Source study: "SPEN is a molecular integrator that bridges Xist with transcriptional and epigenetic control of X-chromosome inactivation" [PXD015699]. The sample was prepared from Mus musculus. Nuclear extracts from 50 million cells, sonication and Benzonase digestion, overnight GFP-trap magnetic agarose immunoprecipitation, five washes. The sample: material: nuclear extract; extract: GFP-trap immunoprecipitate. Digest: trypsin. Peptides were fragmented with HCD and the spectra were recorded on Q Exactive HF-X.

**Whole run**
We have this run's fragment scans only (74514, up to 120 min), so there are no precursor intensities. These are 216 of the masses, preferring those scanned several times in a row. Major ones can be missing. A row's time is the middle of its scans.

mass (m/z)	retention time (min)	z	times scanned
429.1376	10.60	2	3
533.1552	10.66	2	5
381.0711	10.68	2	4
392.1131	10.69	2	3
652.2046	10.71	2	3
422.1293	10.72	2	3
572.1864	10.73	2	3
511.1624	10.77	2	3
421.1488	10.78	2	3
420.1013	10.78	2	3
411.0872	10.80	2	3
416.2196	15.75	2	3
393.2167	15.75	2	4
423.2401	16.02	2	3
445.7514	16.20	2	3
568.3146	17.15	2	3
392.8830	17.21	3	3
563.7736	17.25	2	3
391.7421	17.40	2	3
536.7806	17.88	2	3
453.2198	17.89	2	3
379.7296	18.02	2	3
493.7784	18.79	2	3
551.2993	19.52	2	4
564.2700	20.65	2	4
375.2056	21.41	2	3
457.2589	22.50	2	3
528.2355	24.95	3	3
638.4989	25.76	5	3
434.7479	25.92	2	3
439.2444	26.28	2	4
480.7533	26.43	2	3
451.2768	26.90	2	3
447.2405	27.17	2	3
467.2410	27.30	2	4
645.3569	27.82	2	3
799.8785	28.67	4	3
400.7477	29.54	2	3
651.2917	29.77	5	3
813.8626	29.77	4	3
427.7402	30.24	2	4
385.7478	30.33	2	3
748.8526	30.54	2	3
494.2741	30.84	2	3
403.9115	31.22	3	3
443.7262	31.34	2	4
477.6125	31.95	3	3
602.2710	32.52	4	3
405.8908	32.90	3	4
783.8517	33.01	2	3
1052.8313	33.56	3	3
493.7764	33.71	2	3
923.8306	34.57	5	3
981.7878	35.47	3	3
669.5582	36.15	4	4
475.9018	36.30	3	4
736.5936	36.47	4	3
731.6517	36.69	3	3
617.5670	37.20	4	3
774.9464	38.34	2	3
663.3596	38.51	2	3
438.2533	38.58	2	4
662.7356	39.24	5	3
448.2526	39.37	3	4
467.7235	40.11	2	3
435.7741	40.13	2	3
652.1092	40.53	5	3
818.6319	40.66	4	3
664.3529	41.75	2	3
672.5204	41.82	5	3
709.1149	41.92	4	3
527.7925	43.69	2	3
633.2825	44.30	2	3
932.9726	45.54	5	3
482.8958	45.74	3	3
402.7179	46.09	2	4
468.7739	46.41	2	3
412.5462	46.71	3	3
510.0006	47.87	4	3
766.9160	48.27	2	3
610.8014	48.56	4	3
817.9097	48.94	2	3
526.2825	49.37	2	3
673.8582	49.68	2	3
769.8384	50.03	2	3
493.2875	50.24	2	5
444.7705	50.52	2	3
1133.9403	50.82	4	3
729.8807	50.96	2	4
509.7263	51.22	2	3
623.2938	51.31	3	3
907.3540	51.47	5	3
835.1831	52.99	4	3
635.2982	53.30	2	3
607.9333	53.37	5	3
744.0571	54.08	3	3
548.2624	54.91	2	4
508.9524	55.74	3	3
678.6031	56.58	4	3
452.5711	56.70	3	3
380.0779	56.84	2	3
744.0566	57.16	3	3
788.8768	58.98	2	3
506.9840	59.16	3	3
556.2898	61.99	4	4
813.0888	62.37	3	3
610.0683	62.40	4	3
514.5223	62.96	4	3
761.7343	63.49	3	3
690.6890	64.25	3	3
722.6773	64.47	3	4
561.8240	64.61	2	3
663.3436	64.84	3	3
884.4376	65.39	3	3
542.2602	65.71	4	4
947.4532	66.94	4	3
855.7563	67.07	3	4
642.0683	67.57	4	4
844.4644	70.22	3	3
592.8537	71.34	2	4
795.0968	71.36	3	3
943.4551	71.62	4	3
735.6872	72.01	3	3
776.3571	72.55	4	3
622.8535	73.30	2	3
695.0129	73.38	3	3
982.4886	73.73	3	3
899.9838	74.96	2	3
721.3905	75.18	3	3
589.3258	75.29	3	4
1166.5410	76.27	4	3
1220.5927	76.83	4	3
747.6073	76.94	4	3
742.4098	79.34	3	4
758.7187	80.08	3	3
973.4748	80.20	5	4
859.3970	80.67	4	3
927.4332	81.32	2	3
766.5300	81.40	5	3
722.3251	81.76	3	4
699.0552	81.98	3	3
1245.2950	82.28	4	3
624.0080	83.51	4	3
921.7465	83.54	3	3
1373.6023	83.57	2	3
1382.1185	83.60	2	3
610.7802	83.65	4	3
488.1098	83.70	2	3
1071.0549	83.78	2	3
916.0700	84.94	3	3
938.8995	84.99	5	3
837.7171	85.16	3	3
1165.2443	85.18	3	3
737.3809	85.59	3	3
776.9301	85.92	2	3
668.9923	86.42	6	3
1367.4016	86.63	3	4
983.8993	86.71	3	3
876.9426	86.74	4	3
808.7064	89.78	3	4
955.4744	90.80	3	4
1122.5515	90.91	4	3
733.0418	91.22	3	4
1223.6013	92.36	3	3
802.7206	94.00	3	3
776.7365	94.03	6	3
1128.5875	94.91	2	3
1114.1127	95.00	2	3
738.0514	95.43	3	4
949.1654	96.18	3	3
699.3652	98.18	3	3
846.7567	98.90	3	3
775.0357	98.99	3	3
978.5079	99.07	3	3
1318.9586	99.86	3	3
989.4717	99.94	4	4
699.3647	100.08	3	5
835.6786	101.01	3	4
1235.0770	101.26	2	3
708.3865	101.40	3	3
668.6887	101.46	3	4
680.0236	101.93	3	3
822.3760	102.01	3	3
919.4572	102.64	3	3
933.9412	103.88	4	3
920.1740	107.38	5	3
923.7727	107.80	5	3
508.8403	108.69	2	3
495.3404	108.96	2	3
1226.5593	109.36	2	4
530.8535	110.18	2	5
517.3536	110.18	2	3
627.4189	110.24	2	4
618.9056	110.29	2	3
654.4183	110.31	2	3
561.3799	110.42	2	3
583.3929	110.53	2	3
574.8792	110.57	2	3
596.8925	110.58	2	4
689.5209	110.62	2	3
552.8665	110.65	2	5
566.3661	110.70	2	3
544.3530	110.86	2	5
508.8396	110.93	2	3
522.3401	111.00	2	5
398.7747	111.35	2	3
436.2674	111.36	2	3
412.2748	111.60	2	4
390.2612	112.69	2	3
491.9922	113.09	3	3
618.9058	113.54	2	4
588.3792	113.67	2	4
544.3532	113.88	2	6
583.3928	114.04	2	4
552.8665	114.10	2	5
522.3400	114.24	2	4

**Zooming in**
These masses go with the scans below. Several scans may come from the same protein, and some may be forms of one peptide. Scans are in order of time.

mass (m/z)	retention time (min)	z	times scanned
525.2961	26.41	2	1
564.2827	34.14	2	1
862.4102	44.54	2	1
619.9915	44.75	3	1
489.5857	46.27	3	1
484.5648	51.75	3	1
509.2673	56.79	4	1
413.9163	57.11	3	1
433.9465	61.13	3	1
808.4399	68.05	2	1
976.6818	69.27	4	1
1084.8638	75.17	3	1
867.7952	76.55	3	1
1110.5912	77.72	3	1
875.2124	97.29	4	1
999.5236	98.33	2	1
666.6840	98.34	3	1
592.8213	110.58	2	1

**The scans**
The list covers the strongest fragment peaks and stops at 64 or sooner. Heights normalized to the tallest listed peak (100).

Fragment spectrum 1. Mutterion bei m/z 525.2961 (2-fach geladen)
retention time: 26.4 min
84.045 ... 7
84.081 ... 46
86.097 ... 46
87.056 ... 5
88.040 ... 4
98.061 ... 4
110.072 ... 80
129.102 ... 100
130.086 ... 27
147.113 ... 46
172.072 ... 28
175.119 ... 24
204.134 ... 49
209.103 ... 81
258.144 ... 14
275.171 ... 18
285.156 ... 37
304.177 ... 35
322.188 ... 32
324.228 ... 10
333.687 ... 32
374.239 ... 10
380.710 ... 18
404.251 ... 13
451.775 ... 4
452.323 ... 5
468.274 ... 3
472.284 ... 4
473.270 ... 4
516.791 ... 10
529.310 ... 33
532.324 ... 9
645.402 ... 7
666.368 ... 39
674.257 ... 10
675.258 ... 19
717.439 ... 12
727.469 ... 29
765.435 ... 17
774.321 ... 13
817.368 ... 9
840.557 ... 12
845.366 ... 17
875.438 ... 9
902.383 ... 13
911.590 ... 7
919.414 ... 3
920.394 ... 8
Peptide call: NGLVHGVTPR (99%)
Annotation: imm L/I 86.097, a1 87.056, imm H 110.072, b2 172.072, y1 175.119, int GVT 258.144, b3 285.156, y6++ 333.687, b8-H2O++ 380.710, y9++ 468.274, y4 472.284, y5 529.310, y6 666.368, y7 765.435
Likely co-fragmented peptide: HAIPIIKEK (2+), giving y1 147.113, b2 209.103, b3 322.188, y3 404.251, b5 532.324, y6 727.469, y7 840.557, y8 911.590

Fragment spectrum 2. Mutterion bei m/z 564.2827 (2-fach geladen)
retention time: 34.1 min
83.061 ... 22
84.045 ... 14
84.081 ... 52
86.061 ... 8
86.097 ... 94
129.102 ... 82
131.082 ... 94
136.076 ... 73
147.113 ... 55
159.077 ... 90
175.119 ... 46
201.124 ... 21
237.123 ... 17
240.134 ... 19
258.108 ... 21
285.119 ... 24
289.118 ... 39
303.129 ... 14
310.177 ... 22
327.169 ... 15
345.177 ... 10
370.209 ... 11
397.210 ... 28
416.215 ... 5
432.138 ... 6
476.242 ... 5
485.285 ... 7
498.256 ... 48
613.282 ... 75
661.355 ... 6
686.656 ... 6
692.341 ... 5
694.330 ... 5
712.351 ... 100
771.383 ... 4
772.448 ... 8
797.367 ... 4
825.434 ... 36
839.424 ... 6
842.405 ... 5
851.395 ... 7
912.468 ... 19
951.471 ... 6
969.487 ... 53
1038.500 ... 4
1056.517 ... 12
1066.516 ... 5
Peptide call: ASGSLVDTSYK (99%)
Annotation: imm K-NH3 84.081, imm L/I 86.097, y1-H2O 129.102, a2 131.082, imm Y 136.076, y1 147.113, b2 159.077, int SL 201.124, b4-H2O 285.119, b4 303.129, y2 310.177, int SGSL 345.177, y3 397.210, b5 416.215, y9-H2O++ 476.242, y4 498.256, y5 613.282, y6 712.351, y7 825.434, y8 912.468, y9-H2O 951.471, y9 969.487, y10-H2O 1038.500, y10 1056.517

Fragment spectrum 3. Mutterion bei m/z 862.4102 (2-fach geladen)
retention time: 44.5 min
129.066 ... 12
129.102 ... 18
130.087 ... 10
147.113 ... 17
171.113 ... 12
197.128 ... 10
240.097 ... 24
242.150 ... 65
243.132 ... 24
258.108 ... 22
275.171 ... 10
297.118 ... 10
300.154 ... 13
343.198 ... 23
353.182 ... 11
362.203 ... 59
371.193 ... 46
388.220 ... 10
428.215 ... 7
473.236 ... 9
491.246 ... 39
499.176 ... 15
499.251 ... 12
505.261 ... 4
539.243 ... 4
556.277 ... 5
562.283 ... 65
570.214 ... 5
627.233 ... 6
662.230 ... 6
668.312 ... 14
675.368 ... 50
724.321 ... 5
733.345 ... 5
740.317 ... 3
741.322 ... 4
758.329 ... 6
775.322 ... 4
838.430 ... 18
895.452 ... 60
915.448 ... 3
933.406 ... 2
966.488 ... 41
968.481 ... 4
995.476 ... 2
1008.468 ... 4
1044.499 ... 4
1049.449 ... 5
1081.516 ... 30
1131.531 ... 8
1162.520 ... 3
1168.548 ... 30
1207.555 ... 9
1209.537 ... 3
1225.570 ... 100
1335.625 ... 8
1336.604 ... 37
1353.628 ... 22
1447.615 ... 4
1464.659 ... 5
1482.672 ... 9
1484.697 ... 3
Peptide call: AGLEQGSDAGYLAESQK (99%)
Annotation: b2 129.066, y1-H2O 129.102, y1-NH3 130.087, y1 147.113, int GL 171.113, int EQ-H2O 240.097, b3 242.150, int LE 243.132, int EQ 258.108, y2 275.171, int GLE 300.154, a4 343.198, b4-H2O 353.182, y3 362.203, b4 371.193, int GLEQ 428.215, y4-H2O 473.236, y4 491.246, b5 499.251, b6-NH3 539.243, b6 556.277, y5 562.283, y13-H2O++ 668.312, y6 675.368, b8-H2O 740.317, b8 758.329, y7 838.430, y8 895.452, y9 966.488, b11 1049.449, y10 1081.516, y11 1168.548, y12-H2O 1207.555, y12 1225.570, y13-H2O 1335.625, y13-NH3 1336.604, y13 1353.628, y14-H2O 1464.659, y14 1482.672

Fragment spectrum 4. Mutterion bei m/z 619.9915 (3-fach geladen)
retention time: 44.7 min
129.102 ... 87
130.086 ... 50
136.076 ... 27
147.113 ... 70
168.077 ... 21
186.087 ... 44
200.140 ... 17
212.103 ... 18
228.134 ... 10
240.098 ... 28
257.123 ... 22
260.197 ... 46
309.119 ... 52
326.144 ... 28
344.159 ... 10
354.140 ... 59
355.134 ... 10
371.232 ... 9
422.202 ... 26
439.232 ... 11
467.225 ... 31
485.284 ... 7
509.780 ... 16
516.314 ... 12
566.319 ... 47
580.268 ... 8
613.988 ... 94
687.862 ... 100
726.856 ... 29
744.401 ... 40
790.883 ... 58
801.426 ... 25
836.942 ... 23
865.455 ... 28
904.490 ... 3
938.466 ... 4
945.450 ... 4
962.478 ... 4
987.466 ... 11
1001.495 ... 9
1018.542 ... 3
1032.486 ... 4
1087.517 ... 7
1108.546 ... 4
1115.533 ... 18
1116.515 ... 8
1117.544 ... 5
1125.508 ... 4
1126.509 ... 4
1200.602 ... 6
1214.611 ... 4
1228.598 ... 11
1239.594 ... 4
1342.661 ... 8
Peptide call: QGANINEIRQMSGAQIK (99%)
Annotation: y1-H2O 129.102, y1-NH3 130.086, y1 147.113, b2-H2O 168.077, b2 186.087, int NI-CO 200.140, int NI 228.134, b3-NH3 240.098, b3 257.123, y2 260.197, int SGAQ 344.159, b4-NH3 354.140, y3-NH3 371.232, b5-NH3 467.225, y9++ 509.780, y5 516.314, y10++ 566.319, p-H2O+++ 613.988, y12++ 687.862, b14-H2O++ 726.856, y13++ 744.401, b15-H2O++ 790.883, y14++ 801.426, y15++ 836.942, y16++ 865.455, y9 1018.542, b12 1342.661

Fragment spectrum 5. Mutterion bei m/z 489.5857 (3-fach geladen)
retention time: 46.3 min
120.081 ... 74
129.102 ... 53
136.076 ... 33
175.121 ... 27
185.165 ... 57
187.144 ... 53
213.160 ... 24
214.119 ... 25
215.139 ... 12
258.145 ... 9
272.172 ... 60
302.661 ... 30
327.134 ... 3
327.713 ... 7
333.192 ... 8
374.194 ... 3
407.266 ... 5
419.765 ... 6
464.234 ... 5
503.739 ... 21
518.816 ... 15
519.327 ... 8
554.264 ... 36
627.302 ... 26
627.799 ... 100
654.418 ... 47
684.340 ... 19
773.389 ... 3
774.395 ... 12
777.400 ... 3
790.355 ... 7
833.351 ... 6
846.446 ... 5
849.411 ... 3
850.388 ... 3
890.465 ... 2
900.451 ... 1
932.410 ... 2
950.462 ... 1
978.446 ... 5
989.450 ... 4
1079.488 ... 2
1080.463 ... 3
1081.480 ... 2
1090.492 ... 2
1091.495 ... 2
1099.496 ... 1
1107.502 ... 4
Peptide call: VLFTGVMDSRGER (99%)
Annotation: imm F 120.081, y1 175.121, a2 185.165, b2 213.160, int TGV 258.145, y5++ 302.661, y9++ 503.739, y10++ 554.264, y11++ 627.799, y12++ 684.340, y7-NH3 833.351, y7 850.388, b9 950.462, y9-NH3 989.450, y10-NH3 1090.492, y10-NH3 M+1 1091.495

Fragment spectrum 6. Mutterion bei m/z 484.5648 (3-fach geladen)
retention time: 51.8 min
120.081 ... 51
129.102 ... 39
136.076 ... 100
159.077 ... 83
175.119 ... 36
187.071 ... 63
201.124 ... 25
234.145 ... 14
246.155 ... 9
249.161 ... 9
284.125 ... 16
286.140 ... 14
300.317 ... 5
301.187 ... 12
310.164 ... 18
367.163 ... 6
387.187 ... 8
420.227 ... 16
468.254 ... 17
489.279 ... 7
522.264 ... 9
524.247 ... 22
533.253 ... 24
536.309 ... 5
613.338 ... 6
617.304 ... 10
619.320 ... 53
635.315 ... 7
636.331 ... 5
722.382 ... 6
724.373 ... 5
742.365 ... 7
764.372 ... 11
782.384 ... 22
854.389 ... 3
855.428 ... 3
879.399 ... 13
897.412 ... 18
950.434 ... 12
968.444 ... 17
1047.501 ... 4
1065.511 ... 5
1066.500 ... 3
Peptide call: no confident match

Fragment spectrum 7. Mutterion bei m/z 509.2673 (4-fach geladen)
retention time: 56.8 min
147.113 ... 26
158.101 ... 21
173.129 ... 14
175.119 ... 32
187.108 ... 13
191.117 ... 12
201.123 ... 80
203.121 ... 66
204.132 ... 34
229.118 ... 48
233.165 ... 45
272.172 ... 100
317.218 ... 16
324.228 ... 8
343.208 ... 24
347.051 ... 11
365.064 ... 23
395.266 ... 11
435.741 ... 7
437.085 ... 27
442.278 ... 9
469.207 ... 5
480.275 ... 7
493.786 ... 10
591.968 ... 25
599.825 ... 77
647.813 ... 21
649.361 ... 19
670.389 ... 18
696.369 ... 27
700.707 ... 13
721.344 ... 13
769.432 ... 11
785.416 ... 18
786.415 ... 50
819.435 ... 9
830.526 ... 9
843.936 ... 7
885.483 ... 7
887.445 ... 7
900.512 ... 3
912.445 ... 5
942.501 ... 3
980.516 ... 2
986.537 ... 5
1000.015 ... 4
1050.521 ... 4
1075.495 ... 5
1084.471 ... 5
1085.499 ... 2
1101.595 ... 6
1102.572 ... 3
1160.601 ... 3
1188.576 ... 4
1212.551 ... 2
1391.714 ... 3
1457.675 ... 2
Peptide call: LFSGTHGPERDFPLYLGK (90%)
Annotation: y1 147.113, y2-NH3 187.108, y2 204.132, a2 233.165, y3 317.218, y4 480.275, y16+++ 591.968, y12++ 696.369, b13++ 721.344, y15++ 843.936, y16++ 887.445, y12 1391.714

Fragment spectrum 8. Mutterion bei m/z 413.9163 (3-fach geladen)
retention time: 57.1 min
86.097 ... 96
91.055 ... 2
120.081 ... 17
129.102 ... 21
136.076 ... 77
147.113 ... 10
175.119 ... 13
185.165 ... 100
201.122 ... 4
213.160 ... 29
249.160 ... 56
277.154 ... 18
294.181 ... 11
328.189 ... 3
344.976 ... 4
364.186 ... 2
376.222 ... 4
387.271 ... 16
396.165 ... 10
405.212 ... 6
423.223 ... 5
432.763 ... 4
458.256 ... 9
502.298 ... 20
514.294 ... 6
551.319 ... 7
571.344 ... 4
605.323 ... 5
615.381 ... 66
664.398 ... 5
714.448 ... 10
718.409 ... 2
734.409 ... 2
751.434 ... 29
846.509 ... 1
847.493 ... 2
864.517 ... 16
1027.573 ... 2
Peptide call: VLYLSLKEFK (99%)
Annotation: imm L/I 86.097, imm F 120.081, y1-H2O 129.102, imm Y 136.076, y1 147.113, a2 185.165, int LS 201.122, b2 213.160, y2-NH3 277.154, y2 294.181, int YLS 364.186, b3 376.222, y3-H2O 405.212, y3 423.223, y7++ 432.763, y8++ 514.294, y4 551.319, y5 664.398, y6-NH3 734.409, y6 751.434, y7-H2O 846.509, y7-NH3 847.493, y7 864.517, y8 1027.573

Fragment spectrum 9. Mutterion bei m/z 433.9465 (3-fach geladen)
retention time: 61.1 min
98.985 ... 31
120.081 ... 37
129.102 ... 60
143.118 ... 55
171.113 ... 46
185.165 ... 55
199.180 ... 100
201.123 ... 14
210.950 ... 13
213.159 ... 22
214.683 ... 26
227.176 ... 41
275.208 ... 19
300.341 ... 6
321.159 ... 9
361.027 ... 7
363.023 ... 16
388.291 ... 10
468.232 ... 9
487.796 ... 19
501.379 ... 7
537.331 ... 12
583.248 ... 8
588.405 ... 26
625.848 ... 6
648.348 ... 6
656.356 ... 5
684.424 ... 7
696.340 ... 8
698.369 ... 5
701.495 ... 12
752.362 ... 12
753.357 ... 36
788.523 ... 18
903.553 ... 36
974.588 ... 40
Peptide call: ILVADSLSLLKK (99%)
Annotation: y1-H2O 129.102, int VA-CO 143.118, int VA 171.113, int LV-CO 185.165, a2 199.180, int SL 201.123, int LV 213.159, b2 227.176, y2 275.208, y3 388.291, y9++ 487.796, y4 501.379, y10++ 537.331, y5 588.405, y6 701.495, y7 788.523, y8 903.553, y9 974.588

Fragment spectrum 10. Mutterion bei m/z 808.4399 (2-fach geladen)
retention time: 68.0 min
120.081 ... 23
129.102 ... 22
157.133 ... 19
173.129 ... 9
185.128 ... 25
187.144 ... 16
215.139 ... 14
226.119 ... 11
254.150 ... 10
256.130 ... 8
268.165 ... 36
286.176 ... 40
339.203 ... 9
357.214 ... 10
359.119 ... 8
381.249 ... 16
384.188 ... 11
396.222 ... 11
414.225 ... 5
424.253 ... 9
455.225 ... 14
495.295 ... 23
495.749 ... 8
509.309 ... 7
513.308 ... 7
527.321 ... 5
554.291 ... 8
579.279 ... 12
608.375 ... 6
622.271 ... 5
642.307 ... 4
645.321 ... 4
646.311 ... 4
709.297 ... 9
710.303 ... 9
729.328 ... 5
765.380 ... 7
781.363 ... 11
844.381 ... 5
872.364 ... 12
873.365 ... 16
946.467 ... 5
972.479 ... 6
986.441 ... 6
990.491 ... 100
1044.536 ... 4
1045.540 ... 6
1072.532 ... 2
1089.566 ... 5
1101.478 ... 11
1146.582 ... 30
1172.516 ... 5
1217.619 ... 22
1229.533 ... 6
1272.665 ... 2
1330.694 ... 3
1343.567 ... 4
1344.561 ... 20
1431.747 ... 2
Peptide call: AITIAGVPQSVTECVK (99%)
Annotation: y1-H2O 129.102, a2 157.133, b2 185.128, int IT-CO 187.144, int IT 215.139, int PQ 226.119, int GVP 254.150, b3-H2O 268.165, b3 286.176, b4-H2O 381.249, y9++ 495.749, b6-H2O 509.309, b6 527.321, y5 579.279, b7-H2O 608.375, int PQSVTE 642.307, y7 765.380, y9-H2O 972.479, y9 990.491, y10-NH3 1072.532, y10 1089.566, y11 1146.582, y12 1217.619, y13 1330.694, y14 1431.747

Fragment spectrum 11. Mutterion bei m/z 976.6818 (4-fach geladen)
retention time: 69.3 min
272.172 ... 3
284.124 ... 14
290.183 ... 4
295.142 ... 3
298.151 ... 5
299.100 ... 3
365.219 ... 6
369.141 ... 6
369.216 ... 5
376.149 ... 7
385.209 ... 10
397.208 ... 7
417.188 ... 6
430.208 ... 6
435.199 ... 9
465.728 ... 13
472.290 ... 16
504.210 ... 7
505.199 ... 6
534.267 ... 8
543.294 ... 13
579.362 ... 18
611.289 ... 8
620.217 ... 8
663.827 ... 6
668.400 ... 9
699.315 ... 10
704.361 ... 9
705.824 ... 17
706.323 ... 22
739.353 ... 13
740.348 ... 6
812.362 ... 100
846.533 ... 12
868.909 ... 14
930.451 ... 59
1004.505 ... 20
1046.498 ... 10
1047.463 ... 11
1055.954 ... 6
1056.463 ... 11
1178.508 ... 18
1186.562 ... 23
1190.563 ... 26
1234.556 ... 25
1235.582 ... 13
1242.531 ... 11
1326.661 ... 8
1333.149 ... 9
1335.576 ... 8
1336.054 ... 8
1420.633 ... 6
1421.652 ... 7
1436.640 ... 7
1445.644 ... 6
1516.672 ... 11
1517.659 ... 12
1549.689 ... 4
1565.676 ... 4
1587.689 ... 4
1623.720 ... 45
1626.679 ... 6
Peptide call: WKDLPYDQSTWEEDEMNIPEYDDHKQSYWR (90%)
Annotation: b2-NH3 298.151, int PYD 376.149, b3 430.208, int PYDQ 504.210, b4 543.294, y4 611.289, int PEYDD 620.217, y10++ 699.315, y5 739.353, y12++ 812.362, y13++ 868.909, y7 1004.505, b8 1046.498, y16-NH3++ 1047.463, y16++ 1055.954, y16++ M+1 1056.463, b10 1234.556, y19++ 1242.531, b21++ 1335.576, b11 1420.633, b12 1549.689, y12 1623.720

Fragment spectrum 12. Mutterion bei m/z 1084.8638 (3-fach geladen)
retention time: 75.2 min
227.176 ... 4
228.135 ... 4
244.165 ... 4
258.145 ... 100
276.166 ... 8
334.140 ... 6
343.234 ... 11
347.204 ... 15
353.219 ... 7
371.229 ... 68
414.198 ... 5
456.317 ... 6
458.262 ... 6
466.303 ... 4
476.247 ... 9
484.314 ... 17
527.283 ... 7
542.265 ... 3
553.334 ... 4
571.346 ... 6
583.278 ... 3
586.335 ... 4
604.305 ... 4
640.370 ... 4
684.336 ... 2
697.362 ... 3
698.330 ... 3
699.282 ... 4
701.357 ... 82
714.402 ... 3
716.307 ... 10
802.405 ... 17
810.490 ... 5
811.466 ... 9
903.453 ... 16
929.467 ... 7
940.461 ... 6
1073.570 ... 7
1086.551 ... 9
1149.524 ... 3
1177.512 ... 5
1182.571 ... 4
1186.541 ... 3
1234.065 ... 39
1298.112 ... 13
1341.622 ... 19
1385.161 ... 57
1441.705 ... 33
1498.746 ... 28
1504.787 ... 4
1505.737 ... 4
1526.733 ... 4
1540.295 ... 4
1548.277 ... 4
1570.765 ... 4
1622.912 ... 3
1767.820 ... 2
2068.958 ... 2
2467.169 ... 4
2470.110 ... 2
Peptide call: SAVLISSKPGCFVAGAD[-18.0106]INM[+15.9949]LSSCTTPQEATR (10%); or SAVLISSKPGCFVAGADINM[+15.9949]LS[-18.0106]SCTTPQEATR (10%); or SAVLISSKPGCFVAGADINM[+15.9949]LSS[-18.0106]CTTPQEATR (10%)
The peaks do not settle the modification site.
Annotation, taking the likeliest candidate: int LI 227.176, int IN 228.135, b3 258.145, y2 276.166, a4 343.234, y3 347.204, b4-H2O 353.219, b4 371.229, a5 456.317, b5-H2O 466.303, y4 476.247, b5 484.314, b6-H2O 553.334, b6 571.346, y5 604.305, b7-H2O 640.370, y6-NH3 684.336, y6 701.357, y7 802.405, y8 903.453, y24++ 1234.065, y25++ 1298.112, y26++ 1341.622

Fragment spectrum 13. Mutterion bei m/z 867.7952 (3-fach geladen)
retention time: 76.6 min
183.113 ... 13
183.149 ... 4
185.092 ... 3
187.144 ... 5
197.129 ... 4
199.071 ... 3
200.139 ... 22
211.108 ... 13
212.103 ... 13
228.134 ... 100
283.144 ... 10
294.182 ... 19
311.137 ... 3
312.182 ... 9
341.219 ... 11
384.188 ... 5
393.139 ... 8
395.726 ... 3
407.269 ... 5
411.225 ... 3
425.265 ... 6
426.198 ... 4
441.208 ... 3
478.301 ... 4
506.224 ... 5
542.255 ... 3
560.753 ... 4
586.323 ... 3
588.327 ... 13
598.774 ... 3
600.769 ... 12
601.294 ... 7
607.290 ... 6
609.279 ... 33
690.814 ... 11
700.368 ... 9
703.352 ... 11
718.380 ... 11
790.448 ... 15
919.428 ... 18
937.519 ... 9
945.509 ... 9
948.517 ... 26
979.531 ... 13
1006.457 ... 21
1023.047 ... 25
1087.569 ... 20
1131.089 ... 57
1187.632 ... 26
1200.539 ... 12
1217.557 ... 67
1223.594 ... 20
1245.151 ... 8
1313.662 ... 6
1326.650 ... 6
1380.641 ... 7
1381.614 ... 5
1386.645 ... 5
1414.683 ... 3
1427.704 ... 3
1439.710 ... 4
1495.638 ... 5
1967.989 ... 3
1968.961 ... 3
Peptide call: INISEGNCPERIITLTGPTNAIFK (99%)
Annotation: a2 200.139, b2-NH3 211.108, b2 228.134, y2 294.182, b3 341.219, int PTNA 384.188, y7++ 395.726, y3 407.269, b4-NH3 411.225, y4 478.301, b11-NH3++ 598.774, b11++ 607.290, y7 790.448, y17++ 937.519, y9 948.517, y19++ 1023.047, y20++ 1087.569, y21++ 1131.089, y22++ 1187.632, b12 1326.650

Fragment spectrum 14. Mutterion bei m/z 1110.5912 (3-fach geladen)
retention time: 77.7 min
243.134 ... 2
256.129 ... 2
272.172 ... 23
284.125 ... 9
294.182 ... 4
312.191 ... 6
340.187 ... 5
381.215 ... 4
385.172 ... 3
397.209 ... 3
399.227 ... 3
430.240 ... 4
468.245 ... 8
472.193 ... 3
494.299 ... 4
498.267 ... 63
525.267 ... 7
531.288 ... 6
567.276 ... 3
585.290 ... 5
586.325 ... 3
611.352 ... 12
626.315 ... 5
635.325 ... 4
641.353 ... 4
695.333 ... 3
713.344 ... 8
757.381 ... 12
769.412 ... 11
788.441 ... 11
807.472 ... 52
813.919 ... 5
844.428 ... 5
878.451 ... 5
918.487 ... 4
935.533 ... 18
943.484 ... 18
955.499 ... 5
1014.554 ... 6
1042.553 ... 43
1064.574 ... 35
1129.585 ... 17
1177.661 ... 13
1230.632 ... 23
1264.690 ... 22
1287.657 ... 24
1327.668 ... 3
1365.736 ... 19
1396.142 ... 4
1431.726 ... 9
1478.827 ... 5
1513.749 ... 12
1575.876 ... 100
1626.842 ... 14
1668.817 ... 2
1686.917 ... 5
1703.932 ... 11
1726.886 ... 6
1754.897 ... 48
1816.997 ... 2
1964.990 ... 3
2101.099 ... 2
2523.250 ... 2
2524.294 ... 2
Peptide call: SSVRTPESVVSTGPELQPLTSIEQPVIPEPR (99%)
Annotation: int EL 243.134, b3-H2O 256.129, y2 272.172, int GPE 284.125, int PLT-H2O 294.182, int PLT 312.191, int PEL 340.187, int TGPE 385.172, int GPEL 397.209, b4 430.240, int PELQ 468.245, y4 498.267, b5 531.288, y5 611.352, b13-H2O++ 635.325, int PLTSIE 641.353, b7 757.381, y14++ 788.441, y7 807.472, b16++ 813.919, y8 935.533, b9 943.484, a10 1014.554, b10 1042.553, y9 1064.574, b11 1129.585, y10 1177.661, b12 1230.632, y11 1264.690, b13 1287.657, y12 1365.736, y13 1478.827, b15 1513.749, y14 1575.876, b16 1626.842, y15-NH3 1686.917, y15 1703.932, a17 1726.886, b17 1754.897

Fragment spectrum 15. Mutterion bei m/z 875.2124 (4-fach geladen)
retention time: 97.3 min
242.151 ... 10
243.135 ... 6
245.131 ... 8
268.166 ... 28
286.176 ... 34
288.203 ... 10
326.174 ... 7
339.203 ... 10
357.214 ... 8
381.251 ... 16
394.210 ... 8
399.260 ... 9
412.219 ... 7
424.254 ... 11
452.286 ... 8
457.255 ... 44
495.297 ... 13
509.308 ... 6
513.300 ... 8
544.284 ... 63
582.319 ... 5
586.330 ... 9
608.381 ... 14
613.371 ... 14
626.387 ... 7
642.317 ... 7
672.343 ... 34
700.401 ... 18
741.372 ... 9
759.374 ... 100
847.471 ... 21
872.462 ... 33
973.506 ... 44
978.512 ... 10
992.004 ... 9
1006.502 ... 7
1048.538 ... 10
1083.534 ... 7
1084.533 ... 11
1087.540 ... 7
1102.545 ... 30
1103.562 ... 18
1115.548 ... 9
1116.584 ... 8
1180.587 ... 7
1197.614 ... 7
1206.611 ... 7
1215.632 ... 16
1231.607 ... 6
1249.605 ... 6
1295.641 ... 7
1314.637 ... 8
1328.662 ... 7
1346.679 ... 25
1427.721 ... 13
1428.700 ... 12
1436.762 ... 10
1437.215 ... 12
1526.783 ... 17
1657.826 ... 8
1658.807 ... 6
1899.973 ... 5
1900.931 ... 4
Peptide call: no confident match

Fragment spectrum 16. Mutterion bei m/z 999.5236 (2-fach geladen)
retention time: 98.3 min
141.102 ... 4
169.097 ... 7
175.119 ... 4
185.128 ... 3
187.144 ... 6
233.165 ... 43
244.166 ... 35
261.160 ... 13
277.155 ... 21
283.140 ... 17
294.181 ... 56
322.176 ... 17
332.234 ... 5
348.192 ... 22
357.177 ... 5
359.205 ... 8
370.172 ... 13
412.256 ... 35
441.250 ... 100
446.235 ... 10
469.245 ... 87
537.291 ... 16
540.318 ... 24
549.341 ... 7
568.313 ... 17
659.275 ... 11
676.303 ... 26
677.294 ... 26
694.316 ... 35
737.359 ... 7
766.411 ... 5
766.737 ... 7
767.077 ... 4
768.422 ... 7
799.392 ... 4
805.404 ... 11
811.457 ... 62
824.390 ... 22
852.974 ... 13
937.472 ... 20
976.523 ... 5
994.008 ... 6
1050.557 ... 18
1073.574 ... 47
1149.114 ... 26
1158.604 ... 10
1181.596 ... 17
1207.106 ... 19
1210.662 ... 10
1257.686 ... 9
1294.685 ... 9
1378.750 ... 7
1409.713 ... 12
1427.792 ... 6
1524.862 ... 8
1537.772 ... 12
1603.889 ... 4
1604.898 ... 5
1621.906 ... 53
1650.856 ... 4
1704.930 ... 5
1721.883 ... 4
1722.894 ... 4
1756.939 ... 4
Peptide call: YLALQDLMLLSQYSPSR (99%)
Annotation: y1 175.119, b2 277.155, b3 348.192, int LQD 357.177, y3 359.205, y4 446.235, y8++ 469.245, y6 737.359, y7 824.390, y8 937.472, y9 1050.557, y10 1181.596, y11 1294.685, y12 1409.713, y13 1537.772, y14 1650.856, y15 1721.883, y15 M+1 1722.894

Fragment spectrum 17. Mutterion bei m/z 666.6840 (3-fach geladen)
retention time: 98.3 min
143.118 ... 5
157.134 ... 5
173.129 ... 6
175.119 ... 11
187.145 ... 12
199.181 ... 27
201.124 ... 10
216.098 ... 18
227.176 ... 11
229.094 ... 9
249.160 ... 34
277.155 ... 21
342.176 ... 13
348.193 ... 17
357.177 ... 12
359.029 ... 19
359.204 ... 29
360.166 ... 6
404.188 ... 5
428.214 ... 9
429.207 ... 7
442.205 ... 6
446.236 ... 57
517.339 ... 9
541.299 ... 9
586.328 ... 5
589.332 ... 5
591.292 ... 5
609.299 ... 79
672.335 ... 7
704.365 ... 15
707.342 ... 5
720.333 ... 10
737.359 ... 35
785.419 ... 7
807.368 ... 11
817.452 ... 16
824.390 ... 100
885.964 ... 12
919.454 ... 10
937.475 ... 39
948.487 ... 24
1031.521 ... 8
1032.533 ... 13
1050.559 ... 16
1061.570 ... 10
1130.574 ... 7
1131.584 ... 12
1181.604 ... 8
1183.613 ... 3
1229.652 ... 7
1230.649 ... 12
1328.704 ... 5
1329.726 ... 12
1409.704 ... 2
The same neutral mass as scan 16, at another charge and at about the same time. Shared peaks include that scan's y3, y4, y6, y7, y8, y9, y10 and y12.
Peptide call: YLALQDLMLLSQYSPSR (99%)
Annotation: int LS-CO 173.129, y1 175.119, int LL-CO 199.181, int LS 201.124, int SQ 216.098, int LL 227.176, a2 249.160, b2 277.155, y3-NH3 342.176, b3 348.193, int LQD 357.177, y3 359.204, y7-NH3++ 404.188, int ALQD 428.214, y4-NH3 429.207, y4 446.236, b5 589.332, y5 609.299, b6 704.365, y6-NH3 720.333, y6 737.359, y7-NH3 807.368, b7 817.452, y7 824.390, y8 937.475, b8 948.487, y9 1050.559, b9 1061.570, y10 1181.604, y12 1409.704

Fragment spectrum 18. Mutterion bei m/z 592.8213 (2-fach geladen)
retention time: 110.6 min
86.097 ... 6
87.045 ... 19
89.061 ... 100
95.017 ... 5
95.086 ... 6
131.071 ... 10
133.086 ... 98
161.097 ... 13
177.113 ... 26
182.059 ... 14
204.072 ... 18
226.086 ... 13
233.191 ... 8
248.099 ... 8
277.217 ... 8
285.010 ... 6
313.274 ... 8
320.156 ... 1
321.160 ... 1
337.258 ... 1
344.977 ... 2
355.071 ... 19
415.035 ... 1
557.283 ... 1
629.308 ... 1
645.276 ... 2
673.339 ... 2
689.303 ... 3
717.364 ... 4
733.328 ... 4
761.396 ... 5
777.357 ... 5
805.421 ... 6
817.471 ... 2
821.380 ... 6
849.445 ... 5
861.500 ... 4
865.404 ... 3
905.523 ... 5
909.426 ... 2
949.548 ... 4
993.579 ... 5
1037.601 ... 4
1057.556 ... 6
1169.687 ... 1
Peptide call: none found

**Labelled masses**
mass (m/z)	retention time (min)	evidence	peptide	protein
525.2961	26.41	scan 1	NGLVHGVTPR	Jarid2
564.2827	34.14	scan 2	ASGSLVDTSYK	Ndc1
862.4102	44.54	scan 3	AGLEQGSDAGYLAESQK	Hadha
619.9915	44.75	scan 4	QGANINEIRQMSGAQIK	Pcbp1
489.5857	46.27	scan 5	VLFTGVMDSRGER	Mdc1
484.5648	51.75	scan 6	no label	-
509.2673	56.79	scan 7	LFSGTHGPERDFPLYLGK	Mdc1
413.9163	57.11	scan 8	VLYLSLKEFK	Jarid2
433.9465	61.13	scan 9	ILVADSLSLLKK	Vps41
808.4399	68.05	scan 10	AITIAGVPQSVTECVK	Pcbp1
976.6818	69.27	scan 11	WKDLPYDQSTWEEDEMNIPEYDDHKQSYWR	Chd3
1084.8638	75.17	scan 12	SAVLISSKPGCFVAGAD[-18.0106]INM[+15.9949]LSSCTTPQEATR (only a guess)	Hadha, if the peptide is right
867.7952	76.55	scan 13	INISEGNCPERIITLTGPTNAIFK	Pcbp1
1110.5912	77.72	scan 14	SSVRTPESVVSTGPELQPLTSIEQPVIPEPR	Mdc1
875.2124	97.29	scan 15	no label	-
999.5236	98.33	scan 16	YLALQDLMLLSQYSPSR	Ndc1
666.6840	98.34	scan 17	YLALQDLMLLSQYSPSR	Ndc1
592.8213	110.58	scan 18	no label	-

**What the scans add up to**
- Scans 1 and 8: 2 peptides of Protein Jumonji (Jarid2, Q62315). These scans cover residues 32-41 and 756-765 of its 1234 residues.
- Scans 2, 16 and 17: 2 peptides of Nucleoporin NDC1 (Ndc1, Q8VCB1). These scans cover residues 330-346 and 617-627 of its 673 residues.
- Scans 4, 10 and 13: 3 peptides of Poly(rC)-binding protein 1 (Pcbp1, P60335). These scans cover residues 47-70, 145-160 and 298-314 of its 356 residues.
- Scans 5, 7 and 14: 3 peptides of Mediator of DNA damage checkpoint protein 1 (Mdc1, Q5PSV9). These scans cover residues 36-53, 1169-1199 and 1513-1525 of its 1707 residues.